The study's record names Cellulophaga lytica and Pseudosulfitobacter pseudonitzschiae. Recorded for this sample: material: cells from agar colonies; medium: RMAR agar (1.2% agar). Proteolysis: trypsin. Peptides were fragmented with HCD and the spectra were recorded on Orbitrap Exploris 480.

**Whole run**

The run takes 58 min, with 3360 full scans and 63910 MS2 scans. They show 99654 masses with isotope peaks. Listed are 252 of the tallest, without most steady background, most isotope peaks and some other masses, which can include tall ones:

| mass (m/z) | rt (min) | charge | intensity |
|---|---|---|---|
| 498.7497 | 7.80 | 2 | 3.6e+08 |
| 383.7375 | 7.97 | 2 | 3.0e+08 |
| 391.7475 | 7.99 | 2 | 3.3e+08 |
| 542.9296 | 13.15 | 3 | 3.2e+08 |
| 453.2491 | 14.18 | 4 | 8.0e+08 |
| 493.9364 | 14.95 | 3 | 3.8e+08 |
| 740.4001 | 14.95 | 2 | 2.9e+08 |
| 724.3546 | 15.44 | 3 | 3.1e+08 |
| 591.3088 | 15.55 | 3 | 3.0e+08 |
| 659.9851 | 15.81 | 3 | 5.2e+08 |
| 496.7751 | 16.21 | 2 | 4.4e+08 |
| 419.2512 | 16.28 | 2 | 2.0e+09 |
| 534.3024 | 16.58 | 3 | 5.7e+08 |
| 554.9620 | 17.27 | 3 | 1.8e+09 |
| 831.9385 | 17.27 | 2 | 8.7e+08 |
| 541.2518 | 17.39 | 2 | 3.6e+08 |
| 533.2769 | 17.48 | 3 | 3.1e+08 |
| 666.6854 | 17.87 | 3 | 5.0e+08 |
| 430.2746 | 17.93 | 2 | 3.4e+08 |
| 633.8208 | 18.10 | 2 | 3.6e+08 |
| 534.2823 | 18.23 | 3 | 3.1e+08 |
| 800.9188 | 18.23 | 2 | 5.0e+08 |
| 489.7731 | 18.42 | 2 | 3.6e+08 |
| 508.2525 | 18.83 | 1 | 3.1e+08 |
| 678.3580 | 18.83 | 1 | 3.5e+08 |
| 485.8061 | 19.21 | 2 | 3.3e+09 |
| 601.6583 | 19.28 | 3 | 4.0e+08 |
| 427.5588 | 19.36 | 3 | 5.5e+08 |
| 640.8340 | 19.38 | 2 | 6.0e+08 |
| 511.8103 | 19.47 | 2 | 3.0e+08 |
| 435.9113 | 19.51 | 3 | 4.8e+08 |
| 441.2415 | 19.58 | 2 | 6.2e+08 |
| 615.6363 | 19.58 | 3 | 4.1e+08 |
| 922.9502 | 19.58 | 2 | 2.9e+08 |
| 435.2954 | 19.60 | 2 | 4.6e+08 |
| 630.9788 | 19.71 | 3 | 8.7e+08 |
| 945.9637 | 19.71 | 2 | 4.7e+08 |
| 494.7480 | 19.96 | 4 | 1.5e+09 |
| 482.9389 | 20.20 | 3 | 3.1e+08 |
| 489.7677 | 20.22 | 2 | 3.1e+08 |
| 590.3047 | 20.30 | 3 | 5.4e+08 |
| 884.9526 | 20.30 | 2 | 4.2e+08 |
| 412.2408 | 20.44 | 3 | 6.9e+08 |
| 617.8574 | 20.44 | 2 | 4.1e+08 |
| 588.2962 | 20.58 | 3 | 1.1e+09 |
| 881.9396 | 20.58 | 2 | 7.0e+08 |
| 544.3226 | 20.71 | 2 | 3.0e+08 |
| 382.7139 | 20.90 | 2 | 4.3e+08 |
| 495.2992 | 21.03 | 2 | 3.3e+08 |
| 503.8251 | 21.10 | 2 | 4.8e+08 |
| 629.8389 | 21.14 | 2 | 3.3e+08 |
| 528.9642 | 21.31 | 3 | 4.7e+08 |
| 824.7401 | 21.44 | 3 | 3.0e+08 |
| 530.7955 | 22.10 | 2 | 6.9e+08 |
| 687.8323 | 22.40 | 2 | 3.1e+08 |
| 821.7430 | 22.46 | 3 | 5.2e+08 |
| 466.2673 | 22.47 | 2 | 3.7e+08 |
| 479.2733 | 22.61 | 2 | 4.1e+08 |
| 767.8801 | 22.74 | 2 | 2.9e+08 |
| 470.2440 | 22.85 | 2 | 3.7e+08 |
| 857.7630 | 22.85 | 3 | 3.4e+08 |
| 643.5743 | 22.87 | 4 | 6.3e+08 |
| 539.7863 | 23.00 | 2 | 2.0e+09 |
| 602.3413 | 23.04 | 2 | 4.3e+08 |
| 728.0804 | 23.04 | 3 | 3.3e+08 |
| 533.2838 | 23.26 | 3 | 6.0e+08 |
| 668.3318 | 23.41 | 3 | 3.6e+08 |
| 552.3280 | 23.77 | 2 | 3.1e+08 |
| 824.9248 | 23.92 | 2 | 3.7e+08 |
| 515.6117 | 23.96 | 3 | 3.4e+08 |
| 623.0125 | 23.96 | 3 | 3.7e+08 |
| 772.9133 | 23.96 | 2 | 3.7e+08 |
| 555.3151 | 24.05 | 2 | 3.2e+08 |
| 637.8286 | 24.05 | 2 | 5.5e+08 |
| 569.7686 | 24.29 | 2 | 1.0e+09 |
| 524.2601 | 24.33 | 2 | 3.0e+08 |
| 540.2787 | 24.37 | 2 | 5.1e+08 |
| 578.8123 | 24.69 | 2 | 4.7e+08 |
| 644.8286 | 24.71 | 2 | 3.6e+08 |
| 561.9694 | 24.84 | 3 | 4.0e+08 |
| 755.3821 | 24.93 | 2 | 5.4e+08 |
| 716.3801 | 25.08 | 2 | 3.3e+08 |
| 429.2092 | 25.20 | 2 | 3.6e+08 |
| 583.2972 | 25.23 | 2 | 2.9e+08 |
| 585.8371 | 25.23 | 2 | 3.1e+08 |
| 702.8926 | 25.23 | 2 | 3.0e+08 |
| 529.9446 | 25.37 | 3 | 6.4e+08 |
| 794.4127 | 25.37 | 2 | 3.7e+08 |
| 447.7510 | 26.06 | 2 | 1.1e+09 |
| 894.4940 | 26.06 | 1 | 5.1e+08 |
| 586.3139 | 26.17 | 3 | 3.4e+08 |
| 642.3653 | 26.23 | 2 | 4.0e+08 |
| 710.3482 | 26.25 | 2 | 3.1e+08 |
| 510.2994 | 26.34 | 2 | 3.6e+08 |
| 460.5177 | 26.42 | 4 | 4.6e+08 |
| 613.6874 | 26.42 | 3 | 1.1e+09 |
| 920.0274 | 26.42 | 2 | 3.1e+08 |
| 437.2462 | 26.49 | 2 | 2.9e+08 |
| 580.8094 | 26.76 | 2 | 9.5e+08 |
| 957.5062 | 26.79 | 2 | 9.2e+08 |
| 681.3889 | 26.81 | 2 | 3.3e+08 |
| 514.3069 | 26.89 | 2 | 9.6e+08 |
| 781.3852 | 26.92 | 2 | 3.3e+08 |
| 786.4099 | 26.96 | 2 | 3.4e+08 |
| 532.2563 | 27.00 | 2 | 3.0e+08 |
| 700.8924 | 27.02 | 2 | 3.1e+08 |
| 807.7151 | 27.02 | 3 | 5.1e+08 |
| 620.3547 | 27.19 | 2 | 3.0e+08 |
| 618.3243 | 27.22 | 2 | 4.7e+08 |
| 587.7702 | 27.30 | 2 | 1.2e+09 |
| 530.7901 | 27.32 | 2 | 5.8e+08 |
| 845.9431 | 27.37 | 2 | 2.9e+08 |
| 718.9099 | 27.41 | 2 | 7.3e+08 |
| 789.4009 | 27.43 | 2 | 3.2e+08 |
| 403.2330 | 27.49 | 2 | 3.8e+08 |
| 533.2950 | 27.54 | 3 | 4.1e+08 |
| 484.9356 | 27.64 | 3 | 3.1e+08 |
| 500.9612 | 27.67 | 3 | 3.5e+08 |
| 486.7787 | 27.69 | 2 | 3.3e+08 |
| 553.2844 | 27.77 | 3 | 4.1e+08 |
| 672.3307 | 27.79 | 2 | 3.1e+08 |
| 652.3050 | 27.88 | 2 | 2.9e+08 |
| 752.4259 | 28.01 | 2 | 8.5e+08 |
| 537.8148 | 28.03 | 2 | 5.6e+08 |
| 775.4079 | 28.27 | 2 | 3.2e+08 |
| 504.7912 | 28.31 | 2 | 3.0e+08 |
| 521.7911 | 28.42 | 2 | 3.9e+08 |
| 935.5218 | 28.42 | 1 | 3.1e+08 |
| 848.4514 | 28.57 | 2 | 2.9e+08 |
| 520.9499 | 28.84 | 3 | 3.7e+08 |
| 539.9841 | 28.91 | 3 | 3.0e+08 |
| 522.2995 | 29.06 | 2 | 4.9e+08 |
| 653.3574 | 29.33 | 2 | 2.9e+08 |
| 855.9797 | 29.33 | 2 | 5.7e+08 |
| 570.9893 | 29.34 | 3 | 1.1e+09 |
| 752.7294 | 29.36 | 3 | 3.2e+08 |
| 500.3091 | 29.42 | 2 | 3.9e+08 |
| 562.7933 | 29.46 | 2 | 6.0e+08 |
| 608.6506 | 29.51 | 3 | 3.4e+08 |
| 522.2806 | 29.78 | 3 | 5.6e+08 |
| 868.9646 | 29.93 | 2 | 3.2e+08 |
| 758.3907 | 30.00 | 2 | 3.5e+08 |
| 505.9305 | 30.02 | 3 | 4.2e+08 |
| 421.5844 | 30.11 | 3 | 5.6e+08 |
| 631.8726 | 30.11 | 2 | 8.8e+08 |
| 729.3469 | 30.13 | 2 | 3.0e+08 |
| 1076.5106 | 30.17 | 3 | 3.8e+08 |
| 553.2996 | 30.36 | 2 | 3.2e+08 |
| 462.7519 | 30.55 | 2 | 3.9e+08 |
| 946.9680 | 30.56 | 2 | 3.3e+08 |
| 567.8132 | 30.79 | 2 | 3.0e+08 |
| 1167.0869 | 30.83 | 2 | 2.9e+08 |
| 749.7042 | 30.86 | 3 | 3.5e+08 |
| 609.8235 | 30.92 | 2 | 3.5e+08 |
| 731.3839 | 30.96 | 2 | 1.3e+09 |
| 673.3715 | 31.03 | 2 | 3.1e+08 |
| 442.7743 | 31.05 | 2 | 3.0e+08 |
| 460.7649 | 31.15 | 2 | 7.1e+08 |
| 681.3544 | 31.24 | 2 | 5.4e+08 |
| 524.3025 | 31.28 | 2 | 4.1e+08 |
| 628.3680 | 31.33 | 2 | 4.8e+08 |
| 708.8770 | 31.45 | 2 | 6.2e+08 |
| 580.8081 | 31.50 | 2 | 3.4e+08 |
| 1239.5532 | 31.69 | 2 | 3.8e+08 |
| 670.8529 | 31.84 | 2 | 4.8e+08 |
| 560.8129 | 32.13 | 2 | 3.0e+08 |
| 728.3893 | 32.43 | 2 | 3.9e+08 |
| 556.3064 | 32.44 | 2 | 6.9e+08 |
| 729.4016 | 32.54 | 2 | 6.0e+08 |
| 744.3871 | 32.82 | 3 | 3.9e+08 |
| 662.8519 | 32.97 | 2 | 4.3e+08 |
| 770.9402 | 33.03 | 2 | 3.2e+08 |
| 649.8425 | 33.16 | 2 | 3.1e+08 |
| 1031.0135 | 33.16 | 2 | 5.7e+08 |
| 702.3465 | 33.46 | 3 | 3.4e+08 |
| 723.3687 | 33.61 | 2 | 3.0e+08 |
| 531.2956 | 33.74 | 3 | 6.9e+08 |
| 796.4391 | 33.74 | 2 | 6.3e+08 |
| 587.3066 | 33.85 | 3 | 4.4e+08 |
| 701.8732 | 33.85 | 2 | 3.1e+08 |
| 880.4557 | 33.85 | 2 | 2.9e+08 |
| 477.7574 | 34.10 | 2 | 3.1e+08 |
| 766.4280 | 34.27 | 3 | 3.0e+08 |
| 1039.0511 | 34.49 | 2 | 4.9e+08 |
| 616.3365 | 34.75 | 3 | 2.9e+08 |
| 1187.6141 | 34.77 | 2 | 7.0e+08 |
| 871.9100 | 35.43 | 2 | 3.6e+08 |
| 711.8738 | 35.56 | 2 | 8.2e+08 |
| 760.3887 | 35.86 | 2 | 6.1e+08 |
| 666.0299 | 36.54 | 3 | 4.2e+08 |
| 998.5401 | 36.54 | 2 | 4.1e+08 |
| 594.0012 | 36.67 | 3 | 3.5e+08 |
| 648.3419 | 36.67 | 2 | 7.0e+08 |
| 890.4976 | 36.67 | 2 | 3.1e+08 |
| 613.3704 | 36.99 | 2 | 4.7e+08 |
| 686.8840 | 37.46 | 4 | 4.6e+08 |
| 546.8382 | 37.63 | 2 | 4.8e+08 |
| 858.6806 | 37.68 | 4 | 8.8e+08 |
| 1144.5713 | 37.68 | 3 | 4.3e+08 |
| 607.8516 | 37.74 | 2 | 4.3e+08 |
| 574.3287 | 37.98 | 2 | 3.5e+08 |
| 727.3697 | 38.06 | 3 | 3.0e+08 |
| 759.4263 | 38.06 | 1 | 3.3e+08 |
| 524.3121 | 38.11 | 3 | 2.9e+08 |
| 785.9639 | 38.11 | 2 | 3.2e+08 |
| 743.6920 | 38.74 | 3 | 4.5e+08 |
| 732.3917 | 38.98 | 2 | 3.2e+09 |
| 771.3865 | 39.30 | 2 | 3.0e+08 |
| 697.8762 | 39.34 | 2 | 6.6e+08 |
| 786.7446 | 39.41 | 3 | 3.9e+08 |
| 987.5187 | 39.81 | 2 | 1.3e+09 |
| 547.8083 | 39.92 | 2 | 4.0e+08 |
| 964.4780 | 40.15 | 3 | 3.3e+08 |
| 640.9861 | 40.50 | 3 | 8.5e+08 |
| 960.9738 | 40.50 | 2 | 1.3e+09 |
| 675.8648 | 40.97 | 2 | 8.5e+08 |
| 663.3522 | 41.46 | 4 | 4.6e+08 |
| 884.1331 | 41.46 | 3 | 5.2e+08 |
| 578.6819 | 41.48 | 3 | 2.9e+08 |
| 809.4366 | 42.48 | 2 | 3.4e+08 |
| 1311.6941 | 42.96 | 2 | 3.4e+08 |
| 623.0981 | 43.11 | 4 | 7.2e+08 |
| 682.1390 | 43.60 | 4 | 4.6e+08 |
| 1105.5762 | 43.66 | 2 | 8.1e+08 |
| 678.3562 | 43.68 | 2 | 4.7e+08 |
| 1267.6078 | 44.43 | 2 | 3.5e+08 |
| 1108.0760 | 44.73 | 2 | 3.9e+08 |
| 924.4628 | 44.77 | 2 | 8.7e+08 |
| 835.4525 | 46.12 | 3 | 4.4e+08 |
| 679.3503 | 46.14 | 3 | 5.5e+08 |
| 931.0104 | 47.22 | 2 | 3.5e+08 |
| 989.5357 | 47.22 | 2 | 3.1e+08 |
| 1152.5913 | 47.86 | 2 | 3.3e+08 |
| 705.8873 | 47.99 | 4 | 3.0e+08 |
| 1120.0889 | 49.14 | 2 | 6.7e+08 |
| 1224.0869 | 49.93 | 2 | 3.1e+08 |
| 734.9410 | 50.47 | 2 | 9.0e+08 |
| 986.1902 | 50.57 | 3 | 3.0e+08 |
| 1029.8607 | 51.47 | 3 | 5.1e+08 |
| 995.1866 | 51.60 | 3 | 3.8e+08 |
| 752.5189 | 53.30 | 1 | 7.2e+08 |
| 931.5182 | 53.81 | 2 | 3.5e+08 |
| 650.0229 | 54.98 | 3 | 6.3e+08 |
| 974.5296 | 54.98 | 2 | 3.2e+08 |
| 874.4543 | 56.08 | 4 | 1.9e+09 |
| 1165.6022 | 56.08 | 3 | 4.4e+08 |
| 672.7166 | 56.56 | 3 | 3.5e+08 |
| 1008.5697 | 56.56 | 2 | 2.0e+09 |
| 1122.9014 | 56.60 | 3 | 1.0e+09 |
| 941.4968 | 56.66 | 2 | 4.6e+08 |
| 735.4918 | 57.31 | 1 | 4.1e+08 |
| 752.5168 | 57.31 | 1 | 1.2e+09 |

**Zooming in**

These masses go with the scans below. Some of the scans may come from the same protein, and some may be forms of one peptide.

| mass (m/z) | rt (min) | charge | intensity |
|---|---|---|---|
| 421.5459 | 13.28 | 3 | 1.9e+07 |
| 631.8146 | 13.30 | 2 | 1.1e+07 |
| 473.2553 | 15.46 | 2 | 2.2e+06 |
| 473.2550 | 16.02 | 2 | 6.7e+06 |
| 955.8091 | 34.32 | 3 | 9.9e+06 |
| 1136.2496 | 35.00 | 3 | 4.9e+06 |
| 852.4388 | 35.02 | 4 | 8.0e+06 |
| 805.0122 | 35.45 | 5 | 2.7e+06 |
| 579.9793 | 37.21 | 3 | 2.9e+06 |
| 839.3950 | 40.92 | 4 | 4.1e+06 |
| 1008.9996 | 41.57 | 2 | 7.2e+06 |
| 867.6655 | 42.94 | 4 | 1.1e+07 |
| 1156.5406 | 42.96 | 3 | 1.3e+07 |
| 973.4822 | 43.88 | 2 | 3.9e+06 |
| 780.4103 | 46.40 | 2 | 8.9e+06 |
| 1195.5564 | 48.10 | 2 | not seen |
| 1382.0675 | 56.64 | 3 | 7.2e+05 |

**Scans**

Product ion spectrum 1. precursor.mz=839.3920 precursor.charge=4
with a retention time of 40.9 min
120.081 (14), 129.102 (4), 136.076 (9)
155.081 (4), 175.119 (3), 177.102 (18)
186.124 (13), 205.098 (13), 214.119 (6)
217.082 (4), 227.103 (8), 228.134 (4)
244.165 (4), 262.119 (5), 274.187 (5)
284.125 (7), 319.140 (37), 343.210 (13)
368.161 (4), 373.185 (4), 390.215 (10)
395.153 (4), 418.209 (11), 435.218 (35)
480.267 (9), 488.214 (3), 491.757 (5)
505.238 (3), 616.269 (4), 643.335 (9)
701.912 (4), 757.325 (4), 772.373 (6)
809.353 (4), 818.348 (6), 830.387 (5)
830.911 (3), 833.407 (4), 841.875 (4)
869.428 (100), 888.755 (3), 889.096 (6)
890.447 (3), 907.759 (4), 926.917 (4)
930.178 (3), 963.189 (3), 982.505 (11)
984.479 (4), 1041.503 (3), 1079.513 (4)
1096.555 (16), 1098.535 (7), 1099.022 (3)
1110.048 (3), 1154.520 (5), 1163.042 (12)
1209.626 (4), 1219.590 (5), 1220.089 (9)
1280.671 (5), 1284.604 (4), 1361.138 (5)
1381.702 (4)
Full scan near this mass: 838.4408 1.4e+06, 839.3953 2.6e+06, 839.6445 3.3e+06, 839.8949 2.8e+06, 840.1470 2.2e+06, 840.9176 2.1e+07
Proposed sequence: GFNVSEGPEIEDDWHNFTALNLPEYHPAR - 0.99
Protein: Phenylalanine--tRNA ligase alpha subunit (pheS, F0RFN1)
Ion assignments:
ion	m/z
y7	869.428
b3	319.140
y7²⁺	435.218
a2	177.102
y9	1096.555
imm(F)	120.081
internal NV-CO	186.124
y3	343.210
b2	205.098
y19²⁺	1163.042
y8	982.505
b4	418.209
a4	390.215
imm(Y)	136.076
y20²⁺ iso1	1220.089
y4	480.267
y5	643.335
internal PE	227.103
internal EGP	284.125
y18²⁺	1098.535
internal NV	214.119
y22³⁺ iso1	889.096
y6	772.373
y20²⁺	1219.590
y11	1280.671
y23²⁺	1361.138
y19-NH3²⁺	1154.520
y8²⁺	491.757
internal FN	262.119
y9-NH3	1079.513
y12	1381.702
y10	1209.626
y23³⁺	907.759
internal LN	228.134
b6-H2O	616.269
internal GP	155.081
internal SE	217.082
y1	175.119
y15²⁺	890.447
b5	505.238
b5-NH3	488.214
y22³⁺	888.755

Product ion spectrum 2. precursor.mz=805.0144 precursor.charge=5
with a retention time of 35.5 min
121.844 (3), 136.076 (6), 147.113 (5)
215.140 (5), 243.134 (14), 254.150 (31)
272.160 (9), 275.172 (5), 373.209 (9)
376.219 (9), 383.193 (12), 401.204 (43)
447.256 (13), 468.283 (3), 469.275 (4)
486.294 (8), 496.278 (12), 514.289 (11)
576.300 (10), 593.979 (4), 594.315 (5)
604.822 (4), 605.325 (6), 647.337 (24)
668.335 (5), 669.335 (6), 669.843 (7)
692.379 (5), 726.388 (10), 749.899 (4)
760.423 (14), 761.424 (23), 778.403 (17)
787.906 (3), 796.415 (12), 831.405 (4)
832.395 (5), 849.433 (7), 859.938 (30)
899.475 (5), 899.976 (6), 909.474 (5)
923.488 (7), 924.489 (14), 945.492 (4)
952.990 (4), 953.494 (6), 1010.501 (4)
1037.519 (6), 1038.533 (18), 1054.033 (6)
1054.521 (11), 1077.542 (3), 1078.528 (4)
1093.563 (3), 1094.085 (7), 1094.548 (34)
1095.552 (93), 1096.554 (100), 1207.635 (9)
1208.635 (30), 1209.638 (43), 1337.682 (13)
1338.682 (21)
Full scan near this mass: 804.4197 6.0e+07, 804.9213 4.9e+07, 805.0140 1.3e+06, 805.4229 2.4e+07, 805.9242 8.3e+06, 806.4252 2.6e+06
Proposed sequence: NAATEKVNSLKDALASTTVSDSVYGDLTRPGQPMSIGAR - 0.60
Protein: Phenylalanine--tRNA ligase alpha subunit (pheS, F0RFN1), if the peptide is right
Ion assignments:
ion	m/z
y21-H2O²⁺	1094.548
y16²⁺	859.938
y15²⁺	778.403
y11-H2O²⁺	576.300
b17-NH3²⁺	849.433
b18-NH3²⁺	899.976
y20²⁺	1054.033
y18²⁺ iso1	953.494
imm(Y)	136.076
y17²⁺	909.474
y24³⁺	832.395
b18-H2O²⁺	899.475
y13²⁺	692.379
y18²⁺	952.990
y14²⁺	749.899
y19²⁺	1010.501
b22-H2O²⁺	1093.563
Apparently also in the isolation window: GTIEIGNYIAEATQK/2 at m/z 804.42, with y1 147.113, b3 272.160, y2 275.172, y3 376.219, b4 401.204, y4 447.256, b5 514.289, y6 647.337, y7 760.423, y8 923.488, y11 1207.635

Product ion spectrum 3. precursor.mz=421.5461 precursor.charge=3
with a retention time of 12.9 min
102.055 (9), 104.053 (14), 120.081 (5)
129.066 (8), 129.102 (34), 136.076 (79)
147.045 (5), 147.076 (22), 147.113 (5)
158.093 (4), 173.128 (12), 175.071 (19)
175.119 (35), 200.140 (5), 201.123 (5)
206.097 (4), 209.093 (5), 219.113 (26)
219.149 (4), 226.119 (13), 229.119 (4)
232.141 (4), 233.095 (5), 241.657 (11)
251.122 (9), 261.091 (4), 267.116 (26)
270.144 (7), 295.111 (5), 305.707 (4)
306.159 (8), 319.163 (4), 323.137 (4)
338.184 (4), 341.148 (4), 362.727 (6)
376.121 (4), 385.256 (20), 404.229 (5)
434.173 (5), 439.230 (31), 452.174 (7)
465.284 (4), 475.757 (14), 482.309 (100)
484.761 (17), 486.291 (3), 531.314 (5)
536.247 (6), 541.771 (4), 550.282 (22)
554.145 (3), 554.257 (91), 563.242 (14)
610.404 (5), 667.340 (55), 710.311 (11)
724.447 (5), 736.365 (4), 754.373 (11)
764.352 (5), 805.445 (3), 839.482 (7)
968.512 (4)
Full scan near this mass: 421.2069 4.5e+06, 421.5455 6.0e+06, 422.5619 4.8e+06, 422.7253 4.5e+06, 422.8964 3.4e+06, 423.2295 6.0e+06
Proposed sequence: YMEDNKPPIR - 0.99
Protein: Phenylalanine--tRNA ligase alpha subunit (pheS, F0RFN1)
Ion assignments:
ion	m/z
y4	482.309
imm(Y)	136.076
y1	175.119
a2	267.116
y9²⁺	550.282
y3	385.256
y8²⁺	484.761
y8-H2O²⁺	475.757
imm(M)	104.053
y4²⁺	241.657
imm(E)	102.055
y7	839.482
y6²⁺	362.727
b9-NH3²⁺	536.247
y5	610.404
b2	295.111
y6	724.447
internal ME-CO	233.095
y4-NH3	465.284
y1-NH3	158.093
y8	968.512
y5²⁺	305.707
y9-NH3²⁺	541.771
internal ME	261.091
Apparently also in the isolation window: SSIDTYR/2 at m/z 421.21, with b2 175.071, y2 338.184, y3 439.230, y4 554.257, y5 667.340, y6 754.373

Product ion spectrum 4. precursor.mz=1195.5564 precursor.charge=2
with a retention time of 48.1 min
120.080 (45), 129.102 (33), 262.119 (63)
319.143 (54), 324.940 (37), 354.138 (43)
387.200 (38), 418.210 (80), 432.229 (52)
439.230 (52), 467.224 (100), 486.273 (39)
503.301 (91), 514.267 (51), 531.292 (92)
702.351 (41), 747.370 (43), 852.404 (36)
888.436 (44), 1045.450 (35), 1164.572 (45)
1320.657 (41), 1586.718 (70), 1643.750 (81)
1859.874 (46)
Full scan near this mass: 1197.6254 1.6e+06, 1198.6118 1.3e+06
Proposed sequence: IGFNVSEGPEIEDDWHNFTAL - 0.90
Protein: Phenylalanine--tRNA ligase alpha subunit (pheS, F0RFN1)
Ion assignments:
ion	m/z
b5	531.292
a5	503.301
y14	1643.750
internal GFNV	418.210
y13	1586.718
internal GFN	319.143
b4	432.229
b5-NH3	514.267
imm(F)	120.080
y7	888.436
b7	747.370
y6	702.351

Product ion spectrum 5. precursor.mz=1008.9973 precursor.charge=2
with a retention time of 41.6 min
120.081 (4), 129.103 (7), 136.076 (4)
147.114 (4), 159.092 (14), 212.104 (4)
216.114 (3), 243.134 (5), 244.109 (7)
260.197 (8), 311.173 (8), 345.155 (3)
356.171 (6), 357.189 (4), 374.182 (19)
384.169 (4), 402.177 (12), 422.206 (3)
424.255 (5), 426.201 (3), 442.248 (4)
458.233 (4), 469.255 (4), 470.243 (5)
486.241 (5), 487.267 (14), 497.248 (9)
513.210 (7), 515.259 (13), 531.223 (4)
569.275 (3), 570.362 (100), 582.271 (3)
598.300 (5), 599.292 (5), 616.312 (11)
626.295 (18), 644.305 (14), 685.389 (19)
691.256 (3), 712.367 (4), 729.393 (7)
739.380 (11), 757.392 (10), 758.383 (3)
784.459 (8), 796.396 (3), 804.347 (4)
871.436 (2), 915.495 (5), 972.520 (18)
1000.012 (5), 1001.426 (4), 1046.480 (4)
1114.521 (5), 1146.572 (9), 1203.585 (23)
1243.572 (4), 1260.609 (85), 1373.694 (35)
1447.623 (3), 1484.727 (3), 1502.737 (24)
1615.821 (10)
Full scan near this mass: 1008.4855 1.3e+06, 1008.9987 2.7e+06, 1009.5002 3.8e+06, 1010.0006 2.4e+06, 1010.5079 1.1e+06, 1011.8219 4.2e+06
Proposed sequence: GTGWLEIGGC[+71.0371]GMVDPNVLK - 0.90
Protein: Phenylalanine--tRNA ligase alpha subunit (pheS, F0RFN1)
Ion assignments:
ion	m/z
y5	570.362
y12	1260.609
y13	1373.694
y14	1502.737
y11	1203.585
a4	374.182
y6	685.389
b6-H2O	626.295
y9	972.520
b6	644.305
a5	487.267
imm(W)	159.092
b5	515.259
b4	402.177
a6	616.312
b7-H2O	739.380
y15	1615.821
b7	757.392
b5-H2O	497.248
y10	1146.572
y7	784.459
y2	260.197
internal PNV	311.173
internal GW	244.109
a7	729.393
y1-H2O	129.103
internal LE	243.134
y8	915.495
internal PNVL	424.255
y1	147.114
b4-H2O	384.169
y12-NH3	1243.572
internal PN	212.104
internal TGW	345.155
y14-H2O	1484.727
b14	1447.623
internal GW-CO	216.114
b8-H2O	796.396
internal VDPN	426.201
b9	871.436

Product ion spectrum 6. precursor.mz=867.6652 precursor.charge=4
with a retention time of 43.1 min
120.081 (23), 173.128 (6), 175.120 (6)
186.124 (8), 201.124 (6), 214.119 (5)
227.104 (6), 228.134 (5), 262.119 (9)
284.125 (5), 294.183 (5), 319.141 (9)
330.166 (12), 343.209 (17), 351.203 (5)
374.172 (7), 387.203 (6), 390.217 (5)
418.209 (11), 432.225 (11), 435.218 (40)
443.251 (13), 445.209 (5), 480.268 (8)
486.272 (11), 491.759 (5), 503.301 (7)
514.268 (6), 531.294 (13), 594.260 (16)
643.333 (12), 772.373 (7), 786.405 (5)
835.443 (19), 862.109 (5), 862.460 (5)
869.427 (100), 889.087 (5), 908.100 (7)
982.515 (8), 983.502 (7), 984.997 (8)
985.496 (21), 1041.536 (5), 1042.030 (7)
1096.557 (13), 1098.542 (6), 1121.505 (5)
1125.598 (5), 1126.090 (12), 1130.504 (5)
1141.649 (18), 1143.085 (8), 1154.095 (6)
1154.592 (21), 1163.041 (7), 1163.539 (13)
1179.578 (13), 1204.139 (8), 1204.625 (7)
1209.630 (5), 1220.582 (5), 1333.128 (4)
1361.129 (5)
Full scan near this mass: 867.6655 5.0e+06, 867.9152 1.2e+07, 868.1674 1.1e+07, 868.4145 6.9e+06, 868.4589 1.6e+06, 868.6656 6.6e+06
Relative to scan 1, the neutral mass is about 113.09 Da heavier. Recurring here: scan 1's y7, y7²⁺, y8, y8²⁺, y9, y10, y19²⁺ and y23²⁺. Shifted by that mass: scan 1's b3 to 432.225 (b4 here), b4 to 531.294 (b5 here).
Proposed sequence: IGFNVSEGPEIEDDWHNFTALNLPEYHPAR - 0.90
Protein: Phenylalanine--tRNA ligase alpha subunit (pheS, F0RFN1)
Ion assignments:
ion	m/z
y7	869.427
y7²⁺	435.218
imm(F)	120.081
y3	343.209
y9	1096.557
b5	531.294
y19²⁺ iso1	1163.539
y5	643.333
b4	432.225
internal GFNV	418.209
internal FN	262.119
internal GFN	319.141
y8	982.515
internal NV-CO	186.124
y4	480.268
a5	503.301
y19²⁺	1163.041
y6	772.373
y16²⁺	983.502
y1	175.120
b5-NH3	514.268
internal PE	227.104
y8²⁺	491.759
internal EGP	284.125
b20-NH3²⁺	1121.505
y10	1209.630
internal LN	228.134
y23²⁺	1361.129
internal NV	214.119

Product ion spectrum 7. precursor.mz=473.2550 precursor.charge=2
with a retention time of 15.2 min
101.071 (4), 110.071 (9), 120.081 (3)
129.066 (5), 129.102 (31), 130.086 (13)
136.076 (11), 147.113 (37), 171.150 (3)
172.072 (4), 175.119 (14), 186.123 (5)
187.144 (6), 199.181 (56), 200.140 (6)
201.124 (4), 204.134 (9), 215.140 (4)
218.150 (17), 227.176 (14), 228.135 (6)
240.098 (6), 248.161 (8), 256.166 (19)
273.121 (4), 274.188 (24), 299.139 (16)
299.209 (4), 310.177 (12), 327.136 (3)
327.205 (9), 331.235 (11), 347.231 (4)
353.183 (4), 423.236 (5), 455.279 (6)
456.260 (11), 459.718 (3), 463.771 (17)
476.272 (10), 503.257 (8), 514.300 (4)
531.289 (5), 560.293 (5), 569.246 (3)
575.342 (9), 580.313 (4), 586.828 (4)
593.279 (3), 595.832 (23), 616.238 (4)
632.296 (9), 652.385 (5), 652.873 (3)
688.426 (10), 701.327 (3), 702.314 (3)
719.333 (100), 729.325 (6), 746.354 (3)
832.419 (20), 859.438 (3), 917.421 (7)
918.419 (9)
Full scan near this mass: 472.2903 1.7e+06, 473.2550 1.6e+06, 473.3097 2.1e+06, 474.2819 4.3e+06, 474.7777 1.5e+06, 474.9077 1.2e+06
Proposed sequence: LLSENDVR - 0.99
Protein: Phenylalanine--tRNA ligase alpha subunit (pheS, F0RFN1)
Ion assignments:
ion	m/z
y6	719.333
a2	199.181
y2	274.188
y7	832.419
y1	175.119
b2	227.176
y5	632.296
y4	503.257
y6-H2O	701.327

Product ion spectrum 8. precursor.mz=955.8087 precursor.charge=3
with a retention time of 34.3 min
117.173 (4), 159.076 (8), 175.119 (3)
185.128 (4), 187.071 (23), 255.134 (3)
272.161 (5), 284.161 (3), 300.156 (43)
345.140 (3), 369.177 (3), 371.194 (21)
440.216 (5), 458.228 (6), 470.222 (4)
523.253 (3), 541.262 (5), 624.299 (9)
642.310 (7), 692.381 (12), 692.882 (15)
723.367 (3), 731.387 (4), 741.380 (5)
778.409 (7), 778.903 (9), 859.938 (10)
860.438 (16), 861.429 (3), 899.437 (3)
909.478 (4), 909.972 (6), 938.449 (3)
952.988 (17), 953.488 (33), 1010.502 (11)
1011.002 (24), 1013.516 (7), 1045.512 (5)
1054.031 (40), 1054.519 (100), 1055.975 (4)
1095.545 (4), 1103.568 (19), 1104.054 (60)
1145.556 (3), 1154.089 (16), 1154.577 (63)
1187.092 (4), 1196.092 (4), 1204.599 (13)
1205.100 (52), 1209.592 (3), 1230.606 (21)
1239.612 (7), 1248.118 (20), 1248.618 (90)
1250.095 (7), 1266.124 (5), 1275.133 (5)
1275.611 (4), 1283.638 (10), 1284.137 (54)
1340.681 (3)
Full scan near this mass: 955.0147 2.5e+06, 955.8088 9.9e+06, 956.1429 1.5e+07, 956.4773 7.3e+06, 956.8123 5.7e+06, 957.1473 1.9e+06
Proposed sequence: DALASTTVSDSVYGDLTRPGQPMSIGAR - 0.99
Protein: Phenylalanine--tRNA ligase alpha subunit (pheS, F0RFN1)
Ion assignments:
ion	m/z
b3	300.156
y20²⁺	1054.031
y18²⁺ iso1	953.488
y19²⁺ iso1	1011.002
b2	187.071
b4	371.194
y24²⁺	1248.118
y18²⁺	952.988
y16²⁺ iso1	860.438
y22²⁺	1154.089
y13²⁺ iso1	692.882
y23²⁺	1204.599
y13²⁺	692.381
y19²⁺	1010.502
y25²⁺	1283.638
y16²⁺	859.938
a2	159.076
y10	1013.516
y15²⁺	778.409
b7-H2O	642.310
y24-NH3²⁺	1239.612
b5	458.228
y17²⁺ iso1	909.972
y20-NH3²⁺	1045.512
y25-NH3²⁺	1275.133
a3	272.161
b8-H2O	741.380
b5-H2O	440.216
b6-H2O	541.262
y23-NH3²⁺	1196.092
y17²⁺	909.478
y7	731.387
y9-NH3	899.437
y1	175.119
y22-NH3²⁺	1145.556

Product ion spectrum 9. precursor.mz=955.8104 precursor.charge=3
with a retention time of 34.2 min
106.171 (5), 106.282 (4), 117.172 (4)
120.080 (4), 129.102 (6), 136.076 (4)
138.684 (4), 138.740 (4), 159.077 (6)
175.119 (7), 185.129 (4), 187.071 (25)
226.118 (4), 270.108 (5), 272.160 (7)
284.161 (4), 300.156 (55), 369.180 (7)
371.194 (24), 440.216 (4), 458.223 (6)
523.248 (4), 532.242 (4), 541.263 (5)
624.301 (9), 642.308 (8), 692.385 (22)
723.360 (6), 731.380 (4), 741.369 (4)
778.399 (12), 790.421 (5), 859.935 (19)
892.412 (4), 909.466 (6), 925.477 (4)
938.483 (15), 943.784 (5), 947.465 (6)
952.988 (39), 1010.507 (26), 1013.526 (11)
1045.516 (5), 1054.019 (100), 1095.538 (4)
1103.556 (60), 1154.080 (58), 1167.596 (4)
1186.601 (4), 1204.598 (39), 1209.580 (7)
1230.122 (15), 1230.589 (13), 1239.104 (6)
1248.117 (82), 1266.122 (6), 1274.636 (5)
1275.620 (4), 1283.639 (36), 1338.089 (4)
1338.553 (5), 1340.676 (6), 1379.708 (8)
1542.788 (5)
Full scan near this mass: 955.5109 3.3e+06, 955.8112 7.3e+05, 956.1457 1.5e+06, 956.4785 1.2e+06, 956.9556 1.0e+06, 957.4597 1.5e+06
Same precursor as scan 8 and at about the same time. The peaks in common include that scan's y17²⁺, y18²⁺, y19²⁺, y20²⁺, y22²⁺, y23²⁺, y24²⁺ and y25²⁺.
Proposed sequence: DALASTTVSDSVYGDLTRPGQPMSIGAR - 0.99
Protein: Phenylalanine--tRNA ligase alpha subunit (pheS, F0RFN1)
Ion assignments:
ion	m/z
y20²⁺	1054.019
y24²⁺	1248.117
y21²⁺	1103.556
y22²⁺	1154.080
b3	300.156
y18²⁺	952.988
y23²⁺	1204.598
y25²⁺	1283.639
y19²⁺	1010.507
b2	187.071
b4	371.194
y13²⁺	692.385
y16²⁺	859.935
y15²⁺	778.399
y10	1013.526
b7-H2O	642.308
y1	175.119
a3	272.160
b5	458.223
a2	159.077
y17²⁺	909.466
y24-H2O²⁺	1239.104
b6-H2O	541.263
y25-H2O²⁺	1274.636
y20-NH3²⁺	1045.516
b5-H2O	440.216
internal QP	226.118
y7	731.380
internal AL	185.129
b8-H2O	741.369
imm(Y)	136.076

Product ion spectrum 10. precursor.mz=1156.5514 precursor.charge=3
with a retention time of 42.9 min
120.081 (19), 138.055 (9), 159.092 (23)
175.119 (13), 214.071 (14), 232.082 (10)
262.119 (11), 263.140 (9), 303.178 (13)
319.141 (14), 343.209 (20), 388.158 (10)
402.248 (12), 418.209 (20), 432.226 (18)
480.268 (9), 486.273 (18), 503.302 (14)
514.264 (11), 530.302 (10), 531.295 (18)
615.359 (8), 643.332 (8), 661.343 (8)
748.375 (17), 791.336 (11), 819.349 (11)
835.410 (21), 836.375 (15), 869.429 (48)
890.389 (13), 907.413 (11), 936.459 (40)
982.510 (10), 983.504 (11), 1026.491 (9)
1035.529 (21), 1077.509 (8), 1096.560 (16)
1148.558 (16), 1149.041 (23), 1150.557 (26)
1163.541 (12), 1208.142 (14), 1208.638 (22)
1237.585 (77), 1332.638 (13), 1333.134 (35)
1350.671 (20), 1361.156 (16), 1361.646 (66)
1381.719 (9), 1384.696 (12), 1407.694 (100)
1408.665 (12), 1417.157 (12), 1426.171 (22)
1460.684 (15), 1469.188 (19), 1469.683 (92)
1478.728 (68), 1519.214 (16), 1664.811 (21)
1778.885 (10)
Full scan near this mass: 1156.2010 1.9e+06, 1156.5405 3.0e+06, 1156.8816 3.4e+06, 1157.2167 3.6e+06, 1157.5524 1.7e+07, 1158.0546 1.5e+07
The same neutral mass as scan 6, at another charge and at about the same time. Recurring here: that scan's y3, y4, y5, y7, y8, y9, y16²⁺ and y23²⁺.
Proposed sequence: IGFNVSEGPEIEDDWHNFTALNLPEYHPAR - 0.90
Protein: Phenylalanine--tRNA ligase alpha subunit (pheS, F0RFN1)
Ion assignments:
ion	m/z
y7	869.429
y22²⁺ iso1	1333.134
precursor-H2O³⁺	1150.557
imm(W)	159.092
y3	343.209
internal GFNV	418.209
imm(F)	120.081
y25²⁺	1469.188
b5	531.295
b4	432.226
y9	1096.560
y23²⁺	1361.156
y25-NH3²⁺	1460.684
a5	503.302
internal GFN	319.141
y22²⁺	1332.638
y1	175.119
y24-NH3²⁺	1417.157
b5-NH3	514.264
y16²⁺	983.504
y8	982.510
y12	1381.719
y4	480.268
y5	643.332
Apparently also in the isolation window: VYWSNWAGLSDVTSSMQVQR/2 at m/z 1157.55, with b2 263.140, y2 303.178, y3 402.248, y5 661.343, y6 748.375, y7 835.410, b6 836.375, b7 907.413, y8 936.459, y9 1035.529, y11 1237.585, y12 1350.671, y13 1407.694, y14 1478.728, y15 1664.811

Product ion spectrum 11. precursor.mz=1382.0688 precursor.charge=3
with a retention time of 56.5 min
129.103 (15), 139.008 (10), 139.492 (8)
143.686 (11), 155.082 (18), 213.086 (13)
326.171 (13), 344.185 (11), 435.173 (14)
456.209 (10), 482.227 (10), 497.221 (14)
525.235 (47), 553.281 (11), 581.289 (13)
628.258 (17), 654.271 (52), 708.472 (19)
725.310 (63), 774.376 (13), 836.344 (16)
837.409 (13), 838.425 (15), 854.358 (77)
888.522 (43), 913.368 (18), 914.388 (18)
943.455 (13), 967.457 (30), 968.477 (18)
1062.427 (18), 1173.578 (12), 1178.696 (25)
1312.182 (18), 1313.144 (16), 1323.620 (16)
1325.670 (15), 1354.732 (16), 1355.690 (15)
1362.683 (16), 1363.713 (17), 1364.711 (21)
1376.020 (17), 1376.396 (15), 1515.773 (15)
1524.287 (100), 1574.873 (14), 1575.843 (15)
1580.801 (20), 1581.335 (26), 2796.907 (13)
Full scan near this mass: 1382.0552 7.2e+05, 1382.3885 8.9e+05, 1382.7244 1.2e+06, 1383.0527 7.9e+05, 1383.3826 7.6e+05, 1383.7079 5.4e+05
Proposed sequence: no confident match

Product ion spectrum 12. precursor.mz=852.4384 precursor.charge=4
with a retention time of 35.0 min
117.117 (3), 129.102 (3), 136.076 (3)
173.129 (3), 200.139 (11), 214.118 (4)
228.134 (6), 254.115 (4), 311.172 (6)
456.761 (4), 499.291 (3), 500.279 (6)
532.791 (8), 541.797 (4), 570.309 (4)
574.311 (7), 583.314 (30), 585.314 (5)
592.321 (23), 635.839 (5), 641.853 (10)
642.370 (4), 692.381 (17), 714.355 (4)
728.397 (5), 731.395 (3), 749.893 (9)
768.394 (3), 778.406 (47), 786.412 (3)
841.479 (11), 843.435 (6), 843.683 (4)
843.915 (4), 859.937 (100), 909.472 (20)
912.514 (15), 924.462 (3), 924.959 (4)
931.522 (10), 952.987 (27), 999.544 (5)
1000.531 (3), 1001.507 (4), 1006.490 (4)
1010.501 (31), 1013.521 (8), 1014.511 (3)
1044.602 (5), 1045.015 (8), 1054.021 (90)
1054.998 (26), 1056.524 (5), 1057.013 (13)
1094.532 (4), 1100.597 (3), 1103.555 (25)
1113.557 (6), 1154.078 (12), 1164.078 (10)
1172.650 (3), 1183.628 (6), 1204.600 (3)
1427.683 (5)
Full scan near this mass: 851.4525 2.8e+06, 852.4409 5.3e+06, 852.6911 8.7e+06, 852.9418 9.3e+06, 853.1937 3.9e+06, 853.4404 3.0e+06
Compared with scan 9, the neutral mass is about 541.32 Da heavier. Shared peaks include that scan's y16²⁺, y17²⁺, y18²⁺, y19²⁺, y20²⁺, y21²⁺, y22²⁺ and y23²⁺. Moved by the same mass: scan 9's b2 to 728.397 (b7 here), b3 to 841.479 (b8 here), b4 to 912.514 (b9 here), b5 to 999.544 (b10 here).
Proposed sequence: VNSLKDALASTTVSDSVYGDLTRPGQPMSIGAR - 0.99
Protein: Phenylalanine--tRNA ligase alpha subunit (pheS, F0RFN1)
Ion assignments:
ion	m/z
y16²⁺	859.937
y20²⁺	1054.021
y15²⁺	778.406
y19²⁺	1010.501
y18²⁺	952.987
y21²⁺	1103.555
b12-H2O²⁺	592.321
y17²⁺	909.472
y13²⁺	692.381
b9	912.514
y22²⁺	1154.078
b8	841.479
b13-H2O²⁺	641.853
y14²⁺	749.893
y10	1013.521
y20-H2O²⁺	1045.015
b10²⁺	500.279
b12-H2O	1183.628
b10	999.544
b7	728.397
y11²⁺	585.314
y12²⁺	635.839
b9²⁺	456.761
b2	214.118
b11-H2O²⁺	541.797
y7-NH3	714.355
y7	731.395
y23²⁺	1204.600
b11	1100.597
imm(Y)	136.076

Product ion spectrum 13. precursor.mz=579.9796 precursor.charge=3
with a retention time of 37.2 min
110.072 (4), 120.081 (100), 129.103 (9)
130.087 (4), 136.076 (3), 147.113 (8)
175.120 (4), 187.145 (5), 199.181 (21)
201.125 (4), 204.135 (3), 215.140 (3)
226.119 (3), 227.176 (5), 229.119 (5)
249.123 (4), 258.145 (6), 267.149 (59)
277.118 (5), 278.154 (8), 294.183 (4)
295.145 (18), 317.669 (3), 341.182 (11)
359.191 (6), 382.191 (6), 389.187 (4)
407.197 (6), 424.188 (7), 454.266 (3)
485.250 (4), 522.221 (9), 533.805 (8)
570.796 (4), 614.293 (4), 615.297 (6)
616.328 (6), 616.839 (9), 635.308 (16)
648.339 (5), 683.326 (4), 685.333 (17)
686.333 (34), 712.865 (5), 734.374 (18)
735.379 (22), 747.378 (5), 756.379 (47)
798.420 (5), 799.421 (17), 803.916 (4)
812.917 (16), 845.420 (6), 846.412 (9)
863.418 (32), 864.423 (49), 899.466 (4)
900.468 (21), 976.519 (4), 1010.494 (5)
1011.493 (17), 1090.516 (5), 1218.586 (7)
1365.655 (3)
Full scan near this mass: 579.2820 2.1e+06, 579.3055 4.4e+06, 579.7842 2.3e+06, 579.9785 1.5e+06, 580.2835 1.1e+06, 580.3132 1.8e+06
Proposed sequence: LLSENDVRFLEQFK - 0.95
Protein: Phenylalanine--tRNA ligase alpha subunit (pheS, F0RFN1)
Ion assignments:
ion	m/z
imm(F)	120.081
y12²⁺	756.379
a2	199.181
y13²⁺	812.917
y1-H2O	129.103
y8²⁺	533.805
y1	147.113
y10²⁺	648.339
b2	227.176
y12-H2O²⁺	747.378
y11²⁺	712.865
internal NDVR	485.250
y1-NH3	130.087
y2	294.183
y13-H2O²⁺	803.916

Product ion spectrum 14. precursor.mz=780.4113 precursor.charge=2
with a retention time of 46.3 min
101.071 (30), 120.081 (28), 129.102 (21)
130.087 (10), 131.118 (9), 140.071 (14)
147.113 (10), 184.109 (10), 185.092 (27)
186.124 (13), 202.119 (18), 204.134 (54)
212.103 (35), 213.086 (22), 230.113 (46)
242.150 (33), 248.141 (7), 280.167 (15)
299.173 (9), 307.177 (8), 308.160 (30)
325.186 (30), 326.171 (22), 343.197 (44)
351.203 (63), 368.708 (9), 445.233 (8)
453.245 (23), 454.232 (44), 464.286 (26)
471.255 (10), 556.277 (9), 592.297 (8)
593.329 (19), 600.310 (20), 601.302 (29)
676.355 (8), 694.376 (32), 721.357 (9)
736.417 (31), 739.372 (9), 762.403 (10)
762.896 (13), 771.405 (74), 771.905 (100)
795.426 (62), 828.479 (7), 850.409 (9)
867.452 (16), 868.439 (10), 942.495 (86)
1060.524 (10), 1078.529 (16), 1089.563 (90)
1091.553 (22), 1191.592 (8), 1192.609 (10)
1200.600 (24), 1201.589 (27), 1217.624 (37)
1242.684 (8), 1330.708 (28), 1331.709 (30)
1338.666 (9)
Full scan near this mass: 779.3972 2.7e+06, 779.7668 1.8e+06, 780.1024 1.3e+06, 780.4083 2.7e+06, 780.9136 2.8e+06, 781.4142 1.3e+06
Proposed sequence: QTLQFFTTELFGK - 0.99
Protein: Phenylalanine--tRNA ligase alpha subunit (pheS, F0RFN1)
Ion assignments:
ion	m/z
precursor-NH3²⁺	771.905
y9	1089.563
y8	942.495
precursor-H2O²⁺	771.405
y3	351.203
y7	795.426
y2	204.134
b2	230.113
b4-NH3	454.232
b3	343.197
y10	1217.624
b2-H2O	212.103
internal LQ	242.150
y6	694.376
a1	101.071
y11 iso1	1331.709
b3-H2O	325.186
b5-NH3	601.302
imm(F)	120.081
y11	1330.708
y4	464.286
y10-NH3	1200.600
b4-H2O	453.245
b3-NH3	326.171
b2-NH3	213.086
y1-H2O	129.102
b5-H2O	600.310
y5	593.329
a2	202.119
b9-H2O	1078.529
y2-H2O	186.124
y1	147.113
b4	471.255
y1-NH3	130.087
b11-H2O	1338.666
b10-H2O	1191.592
internal TTEL	445.233

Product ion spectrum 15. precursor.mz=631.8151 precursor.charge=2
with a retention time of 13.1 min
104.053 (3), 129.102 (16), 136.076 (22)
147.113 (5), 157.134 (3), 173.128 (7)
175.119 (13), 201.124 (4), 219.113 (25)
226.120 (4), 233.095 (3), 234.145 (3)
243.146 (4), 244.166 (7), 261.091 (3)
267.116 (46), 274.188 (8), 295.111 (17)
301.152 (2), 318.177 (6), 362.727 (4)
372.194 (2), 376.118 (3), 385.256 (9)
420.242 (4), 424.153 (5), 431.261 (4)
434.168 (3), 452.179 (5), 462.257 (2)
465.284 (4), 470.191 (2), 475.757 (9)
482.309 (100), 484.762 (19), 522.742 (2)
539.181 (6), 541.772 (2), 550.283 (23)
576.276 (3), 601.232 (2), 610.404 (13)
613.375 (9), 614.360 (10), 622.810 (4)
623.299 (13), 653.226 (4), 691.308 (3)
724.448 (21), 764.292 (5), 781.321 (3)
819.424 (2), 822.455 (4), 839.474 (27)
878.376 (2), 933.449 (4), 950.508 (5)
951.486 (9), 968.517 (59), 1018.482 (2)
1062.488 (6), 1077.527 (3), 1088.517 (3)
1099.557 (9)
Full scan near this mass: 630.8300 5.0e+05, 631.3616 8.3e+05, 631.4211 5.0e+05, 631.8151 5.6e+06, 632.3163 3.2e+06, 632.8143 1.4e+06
Same neutral mass as scan 3, at another charge and at about the same time. Shared peaks include that scan's y4, y5, y6, y6²⁺, y7, y8, y8²⁺ and y9²⁺.
Proposed sequence: YMEDNKPPIR - 0.99
Protein: Phenylalanine--tRNA ligase alpha subunit (pheS, F0RFN1)
Ion assignments:
ion	m/z
y4	482.309
y8	968.517
a2	267.116
y7	839.474
y9²⁺	550.283
imm(Y)	136.076
y6	724.448
y8²⁺	484.762
b2	295.111
precursor-NH3²⁺	623.299
y5	610.404
y1	175.119
y9	1099.557
y8-H2O²⁺	475.757
y8-NH3	951.486
y3	385.256
b4	539.181
b3	424.153
y8-H2O	950.508
b6-NH3	764.292
precursor-H2O²⁺	622.810
y7²⁺	420.242
y4-NH3	465.284
y7-NH3	822.455
internal NK	243.146
y6²⁺	362.727
b5	653.226
internal ME	261.091
b6	781.321
imm(M)	104.053
internal ME-CO	233.095
b9	1088.517
internal MED	376.118
b7	878.376
y9-NH3²⁺	541.772
Apparently also in the isolation window: SLENKDGEGWK/2 at m/z 631.81, with y1 147.113, b2 201.124, y5 576.276, y6 691.308, y8 933.449, y9 1062.488

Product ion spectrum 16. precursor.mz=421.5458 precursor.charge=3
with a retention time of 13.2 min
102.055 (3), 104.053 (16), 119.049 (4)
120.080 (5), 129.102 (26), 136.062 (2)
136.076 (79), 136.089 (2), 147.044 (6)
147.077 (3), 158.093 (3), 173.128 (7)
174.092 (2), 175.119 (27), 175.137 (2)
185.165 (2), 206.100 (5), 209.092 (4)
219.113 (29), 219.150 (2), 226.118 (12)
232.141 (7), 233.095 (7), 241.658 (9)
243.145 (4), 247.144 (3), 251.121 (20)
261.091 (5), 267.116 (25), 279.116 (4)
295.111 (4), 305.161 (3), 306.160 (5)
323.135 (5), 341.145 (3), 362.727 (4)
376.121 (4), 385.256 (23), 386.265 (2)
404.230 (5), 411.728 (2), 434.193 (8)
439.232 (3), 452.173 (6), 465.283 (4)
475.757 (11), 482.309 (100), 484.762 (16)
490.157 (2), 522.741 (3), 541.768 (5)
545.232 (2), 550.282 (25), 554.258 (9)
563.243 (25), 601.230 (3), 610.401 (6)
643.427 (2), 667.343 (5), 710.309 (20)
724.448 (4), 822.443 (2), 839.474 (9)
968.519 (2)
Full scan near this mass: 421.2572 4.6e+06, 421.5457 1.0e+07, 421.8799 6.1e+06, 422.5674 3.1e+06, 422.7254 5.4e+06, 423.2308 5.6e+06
The same neutral mass as scan 15, in a different charge state and at about the same time. Recurring here: scan 15's y4, y5, y6, y6²⁺, y7, y8, y8²⁺ and y9²⁺.
Proposed sequence: YMEDNKPPIR - 0.99
Protein: Phenylalanine--tRNA ligase alpha subunit (pheS, F0RFN1)
Ion assignments:
ion	m/z
y4	482.309
imm(Y)	136.076
y1	175.119
a2	267.116
y9²⁺	550.282
y3	385.256
y8²⁺	484.762
imm(M)	104.053
y8-H2O²⁺	475.757
y4²⁺	241.658
y7	839.474
internal ME-CO	233.095
y5	610.401
internal ME	261.091
y9-NH3²⁺	541.768
b2	295.111
y6²⁺	362.727
internal NK	243.145
y6	724.448
y4-NH3	465.283
y1-NH3	158.093
imm(E)	102.055
y8	968.519
y7-NH3	822.443
y7-NH3²⁺	411.728

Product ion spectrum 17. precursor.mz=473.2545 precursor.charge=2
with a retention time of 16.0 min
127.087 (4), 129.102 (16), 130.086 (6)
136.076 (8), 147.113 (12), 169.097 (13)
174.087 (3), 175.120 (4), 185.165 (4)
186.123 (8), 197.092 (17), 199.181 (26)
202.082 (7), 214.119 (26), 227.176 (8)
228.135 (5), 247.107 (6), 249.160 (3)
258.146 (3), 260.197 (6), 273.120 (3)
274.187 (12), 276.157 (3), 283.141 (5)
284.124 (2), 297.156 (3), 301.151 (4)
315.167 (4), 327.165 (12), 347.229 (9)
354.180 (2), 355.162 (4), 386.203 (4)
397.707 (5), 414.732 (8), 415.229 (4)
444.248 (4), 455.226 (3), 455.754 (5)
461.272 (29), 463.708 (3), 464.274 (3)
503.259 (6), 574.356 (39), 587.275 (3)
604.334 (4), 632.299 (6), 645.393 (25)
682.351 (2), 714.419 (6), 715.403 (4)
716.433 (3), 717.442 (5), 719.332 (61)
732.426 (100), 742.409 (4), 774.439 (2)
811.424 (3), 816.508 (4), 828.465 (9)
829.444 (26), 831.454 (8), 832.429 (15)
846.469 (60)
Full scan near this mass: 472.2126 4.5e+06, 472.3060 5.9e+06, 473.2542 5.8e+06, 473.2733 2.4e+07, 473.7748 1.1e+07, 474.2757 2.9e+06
The same precursor as scan 7. Recurring here: scan 7's b2, y1, y2, y4, y5 and y6.
Proposed sequence: LLSENDVR - 0.99
Protein: Phenylalanine--tRNA ligase alpha subunit (pheS, F0RFN1)
Ion assignments:
ion	m/z
y6	719.332
a2	199.181
y2	274.187
b2	227.176
y5	632.299
y4	503.259
y1	175.120
Apparently also in the isolation window: VNSAINSLK/2 at m/z 473.27, with y1 147.113, b2 214.119, y2 260.197, b3 301.151, y3 347.229, y4 461.272, y5 574.356, y6 645.393, y7 732.426, y8 846.469

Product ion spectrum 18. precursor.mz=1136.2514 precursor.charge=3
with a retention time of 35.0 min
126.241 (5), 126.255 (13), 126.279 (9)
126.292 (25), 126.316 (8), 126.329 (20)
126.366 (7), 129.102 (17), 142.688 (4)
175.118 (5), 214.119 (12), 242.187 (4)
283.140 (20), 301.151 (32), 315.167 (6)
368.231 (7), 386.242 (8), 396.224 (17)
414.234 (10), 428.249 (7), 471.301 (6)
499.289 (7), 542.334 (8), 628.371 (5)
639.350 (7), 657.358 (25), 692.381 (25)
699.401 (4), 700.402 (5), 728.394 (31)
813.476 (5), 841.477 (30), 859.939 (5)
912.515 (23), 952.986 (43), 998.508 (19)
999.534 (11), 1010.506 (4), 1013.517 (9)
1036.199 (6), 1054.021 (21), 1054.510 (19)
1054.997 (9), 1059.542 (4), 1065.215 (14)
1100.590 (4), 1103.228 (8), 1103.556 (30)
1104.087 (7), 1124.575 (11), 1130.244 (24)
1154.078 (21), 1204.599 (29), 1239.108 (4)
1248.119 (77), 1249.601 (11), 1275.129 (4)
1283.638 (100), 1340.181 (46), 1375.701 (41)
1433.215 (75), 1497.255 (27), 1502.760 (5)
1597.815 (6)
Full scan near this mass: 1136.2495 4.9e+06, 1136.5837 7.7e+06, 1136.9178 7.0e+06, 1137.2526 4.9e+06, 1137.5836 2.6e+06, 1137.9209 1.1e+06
The same neutral mass as scan 12, at another charge and at about the same time. Shared peaks include scan 12's y13²⁺, y16²⁺, y18²⁺, y19²⁺, y20²⁺, y21²⁺, y22²⁺ and y23²⁺.
Proposed sequence: VNSLKDALASTTVSDSVYGDLTRPGQPMSIGAR - 0.99
Protein: Phenylalanine--tRNA ligase alpha subunit (pheS, F0RFN1)
Ion assignments:
ion	m/z
y25²⁺	1283.638
y24²⁺	1248.119
y28²⁺	1433.215
y26²⁺	1340.181
y18²⁺	952.986
y27²⁺	1375.701
b3	301.151
b7	728.394
b8	841.477
y21²⁺	1103.556
y23²⁺	1204.599
y29²⁺	1497.255
b6	657.358
y13²⁺	692.381
precursor-H2O³⁺	1130.244
b9	912.515
y20²⁺	1054.021
y22²⁺	1154.078
b3-H2O	283.140
b4-H2O	396.224
y31³⁺	1065.215
b2	214.119
b10	999.534
b4	414.234
y10	1013.517
b5	542.334
a4	386.242
y32³⁺	1103.228
b6-H2O	639.350
internal LKDA	428.249
y30³⁺	1036.199
internal NSL	315.167
y1	175.118
b15	1502.760
a7	700.402
y16²⁺	859.939
y19²⁺	1010.506
y25-NH3²⁺	1275.129
y24-H2O²⁺	1239.108
internal LK	242.187
b11	1100.590

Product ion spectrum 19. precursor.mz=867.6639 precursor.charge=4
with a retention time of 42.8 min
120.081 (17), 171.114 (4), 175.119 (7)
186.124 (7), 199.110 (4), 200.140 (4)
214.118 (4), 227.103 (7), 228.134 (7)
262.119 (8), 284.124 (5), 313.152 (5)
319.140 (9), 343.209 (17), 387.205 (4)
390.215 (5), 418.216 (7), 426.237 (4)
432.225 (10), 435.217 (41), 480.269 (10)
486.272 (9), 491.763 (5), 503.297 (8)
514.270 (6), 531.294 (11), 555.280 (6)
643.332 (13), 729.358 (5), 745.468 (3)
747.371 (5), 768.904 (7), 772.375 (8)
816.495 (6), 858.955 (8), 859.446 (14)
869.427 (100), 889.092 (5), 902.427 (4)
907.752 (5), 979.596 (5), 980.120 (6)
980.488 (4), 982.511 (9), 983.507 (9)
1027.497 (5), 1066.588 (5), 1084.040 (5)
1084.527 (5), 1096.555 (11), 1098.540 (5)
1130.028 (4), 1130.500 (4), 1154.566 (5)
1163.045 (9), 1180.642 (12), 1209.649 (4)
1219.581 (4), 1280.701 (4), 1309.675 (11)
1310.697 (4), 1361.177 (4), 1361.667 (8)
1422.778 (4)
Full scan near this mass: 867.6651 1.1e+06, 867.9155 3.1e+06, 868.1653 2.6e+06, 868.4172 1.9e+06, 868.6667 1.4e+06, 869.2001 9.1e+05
The same precursor as scan 6 and at about the same time. The peaks in common include that scan's y6, y7, y7²⁺, y8, y8²⁺, y9, y10 and y19²⁺.
Proposed sequence: IGFNVSEGPEIEDDWHNFTALNLPEYHPAR - 0.99
Protein: Phenylalanine--tRNA ligase alpha subunit (pheS, F0RFN1)
Ion assignments:
ion	m/z
y7	869.427
y7²⁺	435.217
y3	343.209
imm(F)	120.081
y5	643.332
y9	1096.555
b5	531.294
b4	432.225
y4	480.269
y19²⁺	1163.045
y8 iso1	983.507
y8	982.511
internal GFN	319.140
internal FN	262.119
a5	503.297
y6	772.375
internal NV-CO	186.124
y1	175.119
internal PE	227.103
internal LN	228.134
b5-NH3	514.270
internal EGP	284.124
b7	747.371
b7-H2O	729.358
y8²⁺	491.763
y20²⁺	1219.581
internal LN-CO	200.140
internal NV	214.118
b2	171.114
internal PE-CO	199.110
y10	1209.649

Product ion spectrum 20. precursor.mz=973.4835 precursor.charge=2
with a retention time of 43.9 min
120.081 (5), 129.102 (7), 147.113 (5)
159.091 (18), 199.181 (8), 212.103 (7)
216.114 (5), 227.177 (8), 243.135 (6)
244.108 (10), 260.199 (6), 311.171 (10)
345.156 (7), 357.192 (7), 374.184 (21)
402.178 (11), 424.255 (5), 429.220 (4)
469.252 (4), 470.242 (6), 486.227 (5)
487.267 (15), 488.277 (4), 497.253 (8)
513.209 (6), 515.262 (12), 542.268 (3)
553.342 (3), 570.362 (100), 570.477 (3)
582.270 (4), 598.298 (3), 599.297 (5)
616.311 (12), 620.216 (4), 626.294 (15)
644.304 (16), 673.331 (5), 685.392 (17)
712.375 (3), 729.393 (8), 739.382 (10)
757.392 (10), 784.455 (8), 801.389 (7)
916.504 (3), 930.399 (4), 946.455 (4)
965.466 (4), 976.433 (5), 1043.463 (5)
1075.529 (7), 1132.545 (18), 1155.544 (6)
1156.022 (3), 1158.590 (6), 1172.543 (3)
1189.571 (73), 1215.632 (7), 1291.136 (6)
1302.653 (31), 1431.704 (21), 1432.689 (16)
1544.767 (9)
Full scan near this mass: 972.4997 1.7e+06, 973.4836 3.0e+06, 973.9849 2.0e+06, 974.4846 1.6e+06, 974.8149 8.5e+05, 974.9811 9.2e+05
Compared with scan 5, this peptide measures about 71.03 Da lighter. Recurring here: that scan's b5, b6, b7, y1, y2, y5, y6 and y7. Moved by the same mass: scan 5's y10 to 1075.529, y11 to 1132.545, y12 to 1189.571, y13 to 1302.653, y14 to 1431.704.
Proposed sequence: GTGWLEIGGCGMVDPNVLK - 0.90
Protein: Phenylalanine--tRNA ligase alpha subunit (pheS, F0RFN1)
Ion assignments:
ion	m/z
y5	570.362
y12	1189.571
y13	1302.653
y14	1431.704
a4	374.184
y11	1132.545
imm(W)	159.091
y6	685.392
b6	644.304
a5	487.267
b6-H2O	626.294
b5	515.262
a6	616.311
b4	402.178
internal PNV	311.171
b7	757.392
internal GW	244.108
b7-H2O	739.382
y15	1544.767
b5-H2O	497.253
a7	729.393
y7	784.455
y10	1075.529
y1-H2O	129.102
internal PN	212.103
internal GWL	357.192
internal TGW	345.156
y2	260.199
internal LE	243.135
internal PNVL	424.255
internal GW-CO	216.114
y1	147.113
y12-NH3	1172.543
y5-NH3	553.342

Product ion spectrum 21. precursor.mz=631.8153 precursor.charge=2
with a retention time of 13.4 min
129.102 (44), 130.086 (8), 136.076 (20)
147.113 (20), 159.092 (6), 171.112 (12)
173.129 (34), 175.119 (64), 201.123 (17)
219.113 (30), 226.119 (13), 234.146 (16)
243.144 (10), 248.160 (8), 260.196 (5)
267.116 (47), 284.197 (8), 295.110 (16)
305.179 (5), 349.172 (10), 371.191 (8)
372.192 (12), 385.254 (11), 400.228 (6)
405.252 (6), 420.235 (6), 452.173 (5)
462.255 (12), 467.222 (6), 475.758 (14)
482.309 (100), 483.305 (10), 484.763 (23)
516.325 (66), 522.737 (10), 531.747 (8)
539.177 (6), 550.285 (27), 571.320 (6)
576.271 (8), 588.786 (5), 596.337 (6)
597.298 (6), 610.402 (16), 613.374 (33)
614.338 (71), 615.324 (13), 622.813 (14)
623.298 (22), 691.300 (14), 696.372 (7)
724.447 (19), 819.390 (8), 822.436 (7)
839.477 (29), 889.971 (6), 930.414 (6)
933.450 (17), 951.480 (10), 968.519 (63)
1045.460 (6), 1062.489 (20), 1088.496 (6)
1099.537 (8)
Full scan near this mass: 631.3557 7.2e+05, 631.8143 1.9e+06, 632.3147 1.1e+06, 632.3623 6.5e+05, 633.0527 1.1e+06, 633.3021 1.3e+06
The same precursor as scan 15 and at about the same time. The peaks in common include that scan's y5, y6, y7, y7²⁺, y8, y8²⁺, y9 and y9²⁺.
Proposed sequence: YMEDNKPPIR - 0.99
Protein: Phenylalanine--tRNA ligase alpha subunit (pheS, F0RFN1)
Ion assignments:
ion	m/z
y4	482.309
y1	175.119
y8	968.519
a2	267.116
y7	839.477
y9²⁺	550.285
y8²⁺	484.763
precursor-NH3²⁺	623.298
imm(Y)	136.076
y6	724.447
b2	295.110
y5	610.402
y8-H2O²⁺	475.758
precursor-H2O²⁺	622.813
y3	385.254
internal NK	243.144
y8-NH3	951.480
y9	1099.537
y7-NH3	822.436
b4	539.177
b9	1088.496
y7²⁺	420.235

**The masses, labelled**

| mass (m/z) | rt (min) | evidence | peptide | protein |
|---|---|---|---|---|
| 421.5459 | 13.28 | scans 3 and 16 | YMEDNKPPIR | pheS |
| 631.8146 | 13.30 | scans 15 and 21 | YMEDNKPPIR | pheS |
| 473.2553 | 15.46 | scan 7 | LLSENDVR | pheS |
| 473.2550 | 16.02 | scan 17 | LLSENDVR | pheS |
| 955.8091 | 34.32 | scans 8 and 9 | DALASTTVSDSVYGDLTRPGQPMSIGAR | pheS |
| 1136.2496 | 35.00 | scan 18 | VNSLKDALASTTVSDSVYGDLTRPGQPMSIGAR | pheS |
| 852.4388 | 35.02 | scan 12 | VNSLKDALASTTVSDSVYGDLTRPGQPMSIGAR | pheS |
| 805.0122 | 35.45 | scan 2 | NAATEKVNSLKDALASTTVSDSVYGDLTRPGQPMSIGAR (uncertain) | pheS, if the peptide is right |
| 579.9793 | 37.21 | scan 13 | LLSENDVRFLEQFK | pheS |
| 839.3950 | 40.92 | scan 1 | GFNVSEGPEIEDDWHNFTALNLPEYHPAR | pheS |
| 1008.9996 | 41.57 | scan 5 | GTGWLEIGGC[+71.0371]GMVDPNVLK | pheS |
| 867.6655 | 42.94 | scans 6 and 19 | IGFNVSEGPEIEDDWHNFTALNLPEYHPAR | pheS |
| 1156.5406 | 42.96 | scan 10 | IGFNVSEGPEIEDDWHNFTALNLPEYHPAR | pheS |
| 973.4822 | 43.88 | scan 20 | GTGWLEIGGCGMVDPNVLK | pheS |
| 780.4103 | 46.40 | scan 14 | QTLQFFTTELFGK | pheS |
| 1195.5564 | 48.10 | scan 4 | IGFNVSEGPEIEDDWHNFTAL | pheS |
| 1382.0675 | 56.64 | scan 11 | not assigned | - |

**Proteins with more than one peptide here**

- Scans 1, 3, 4, 5, 6, 7, 8, 9, 10, 12, 13, 14, 15, 16, 17, 18, 19, 20 and 21: 10 peptides of Phenylalanine--tRNA ligase alpha subunit (pheS, F0RFN1). These scans cover residues 79-111, 128-157, 184-193, 233-245, 281-299 and 332-345 of its 348 residues. Scan 2 may belong here too.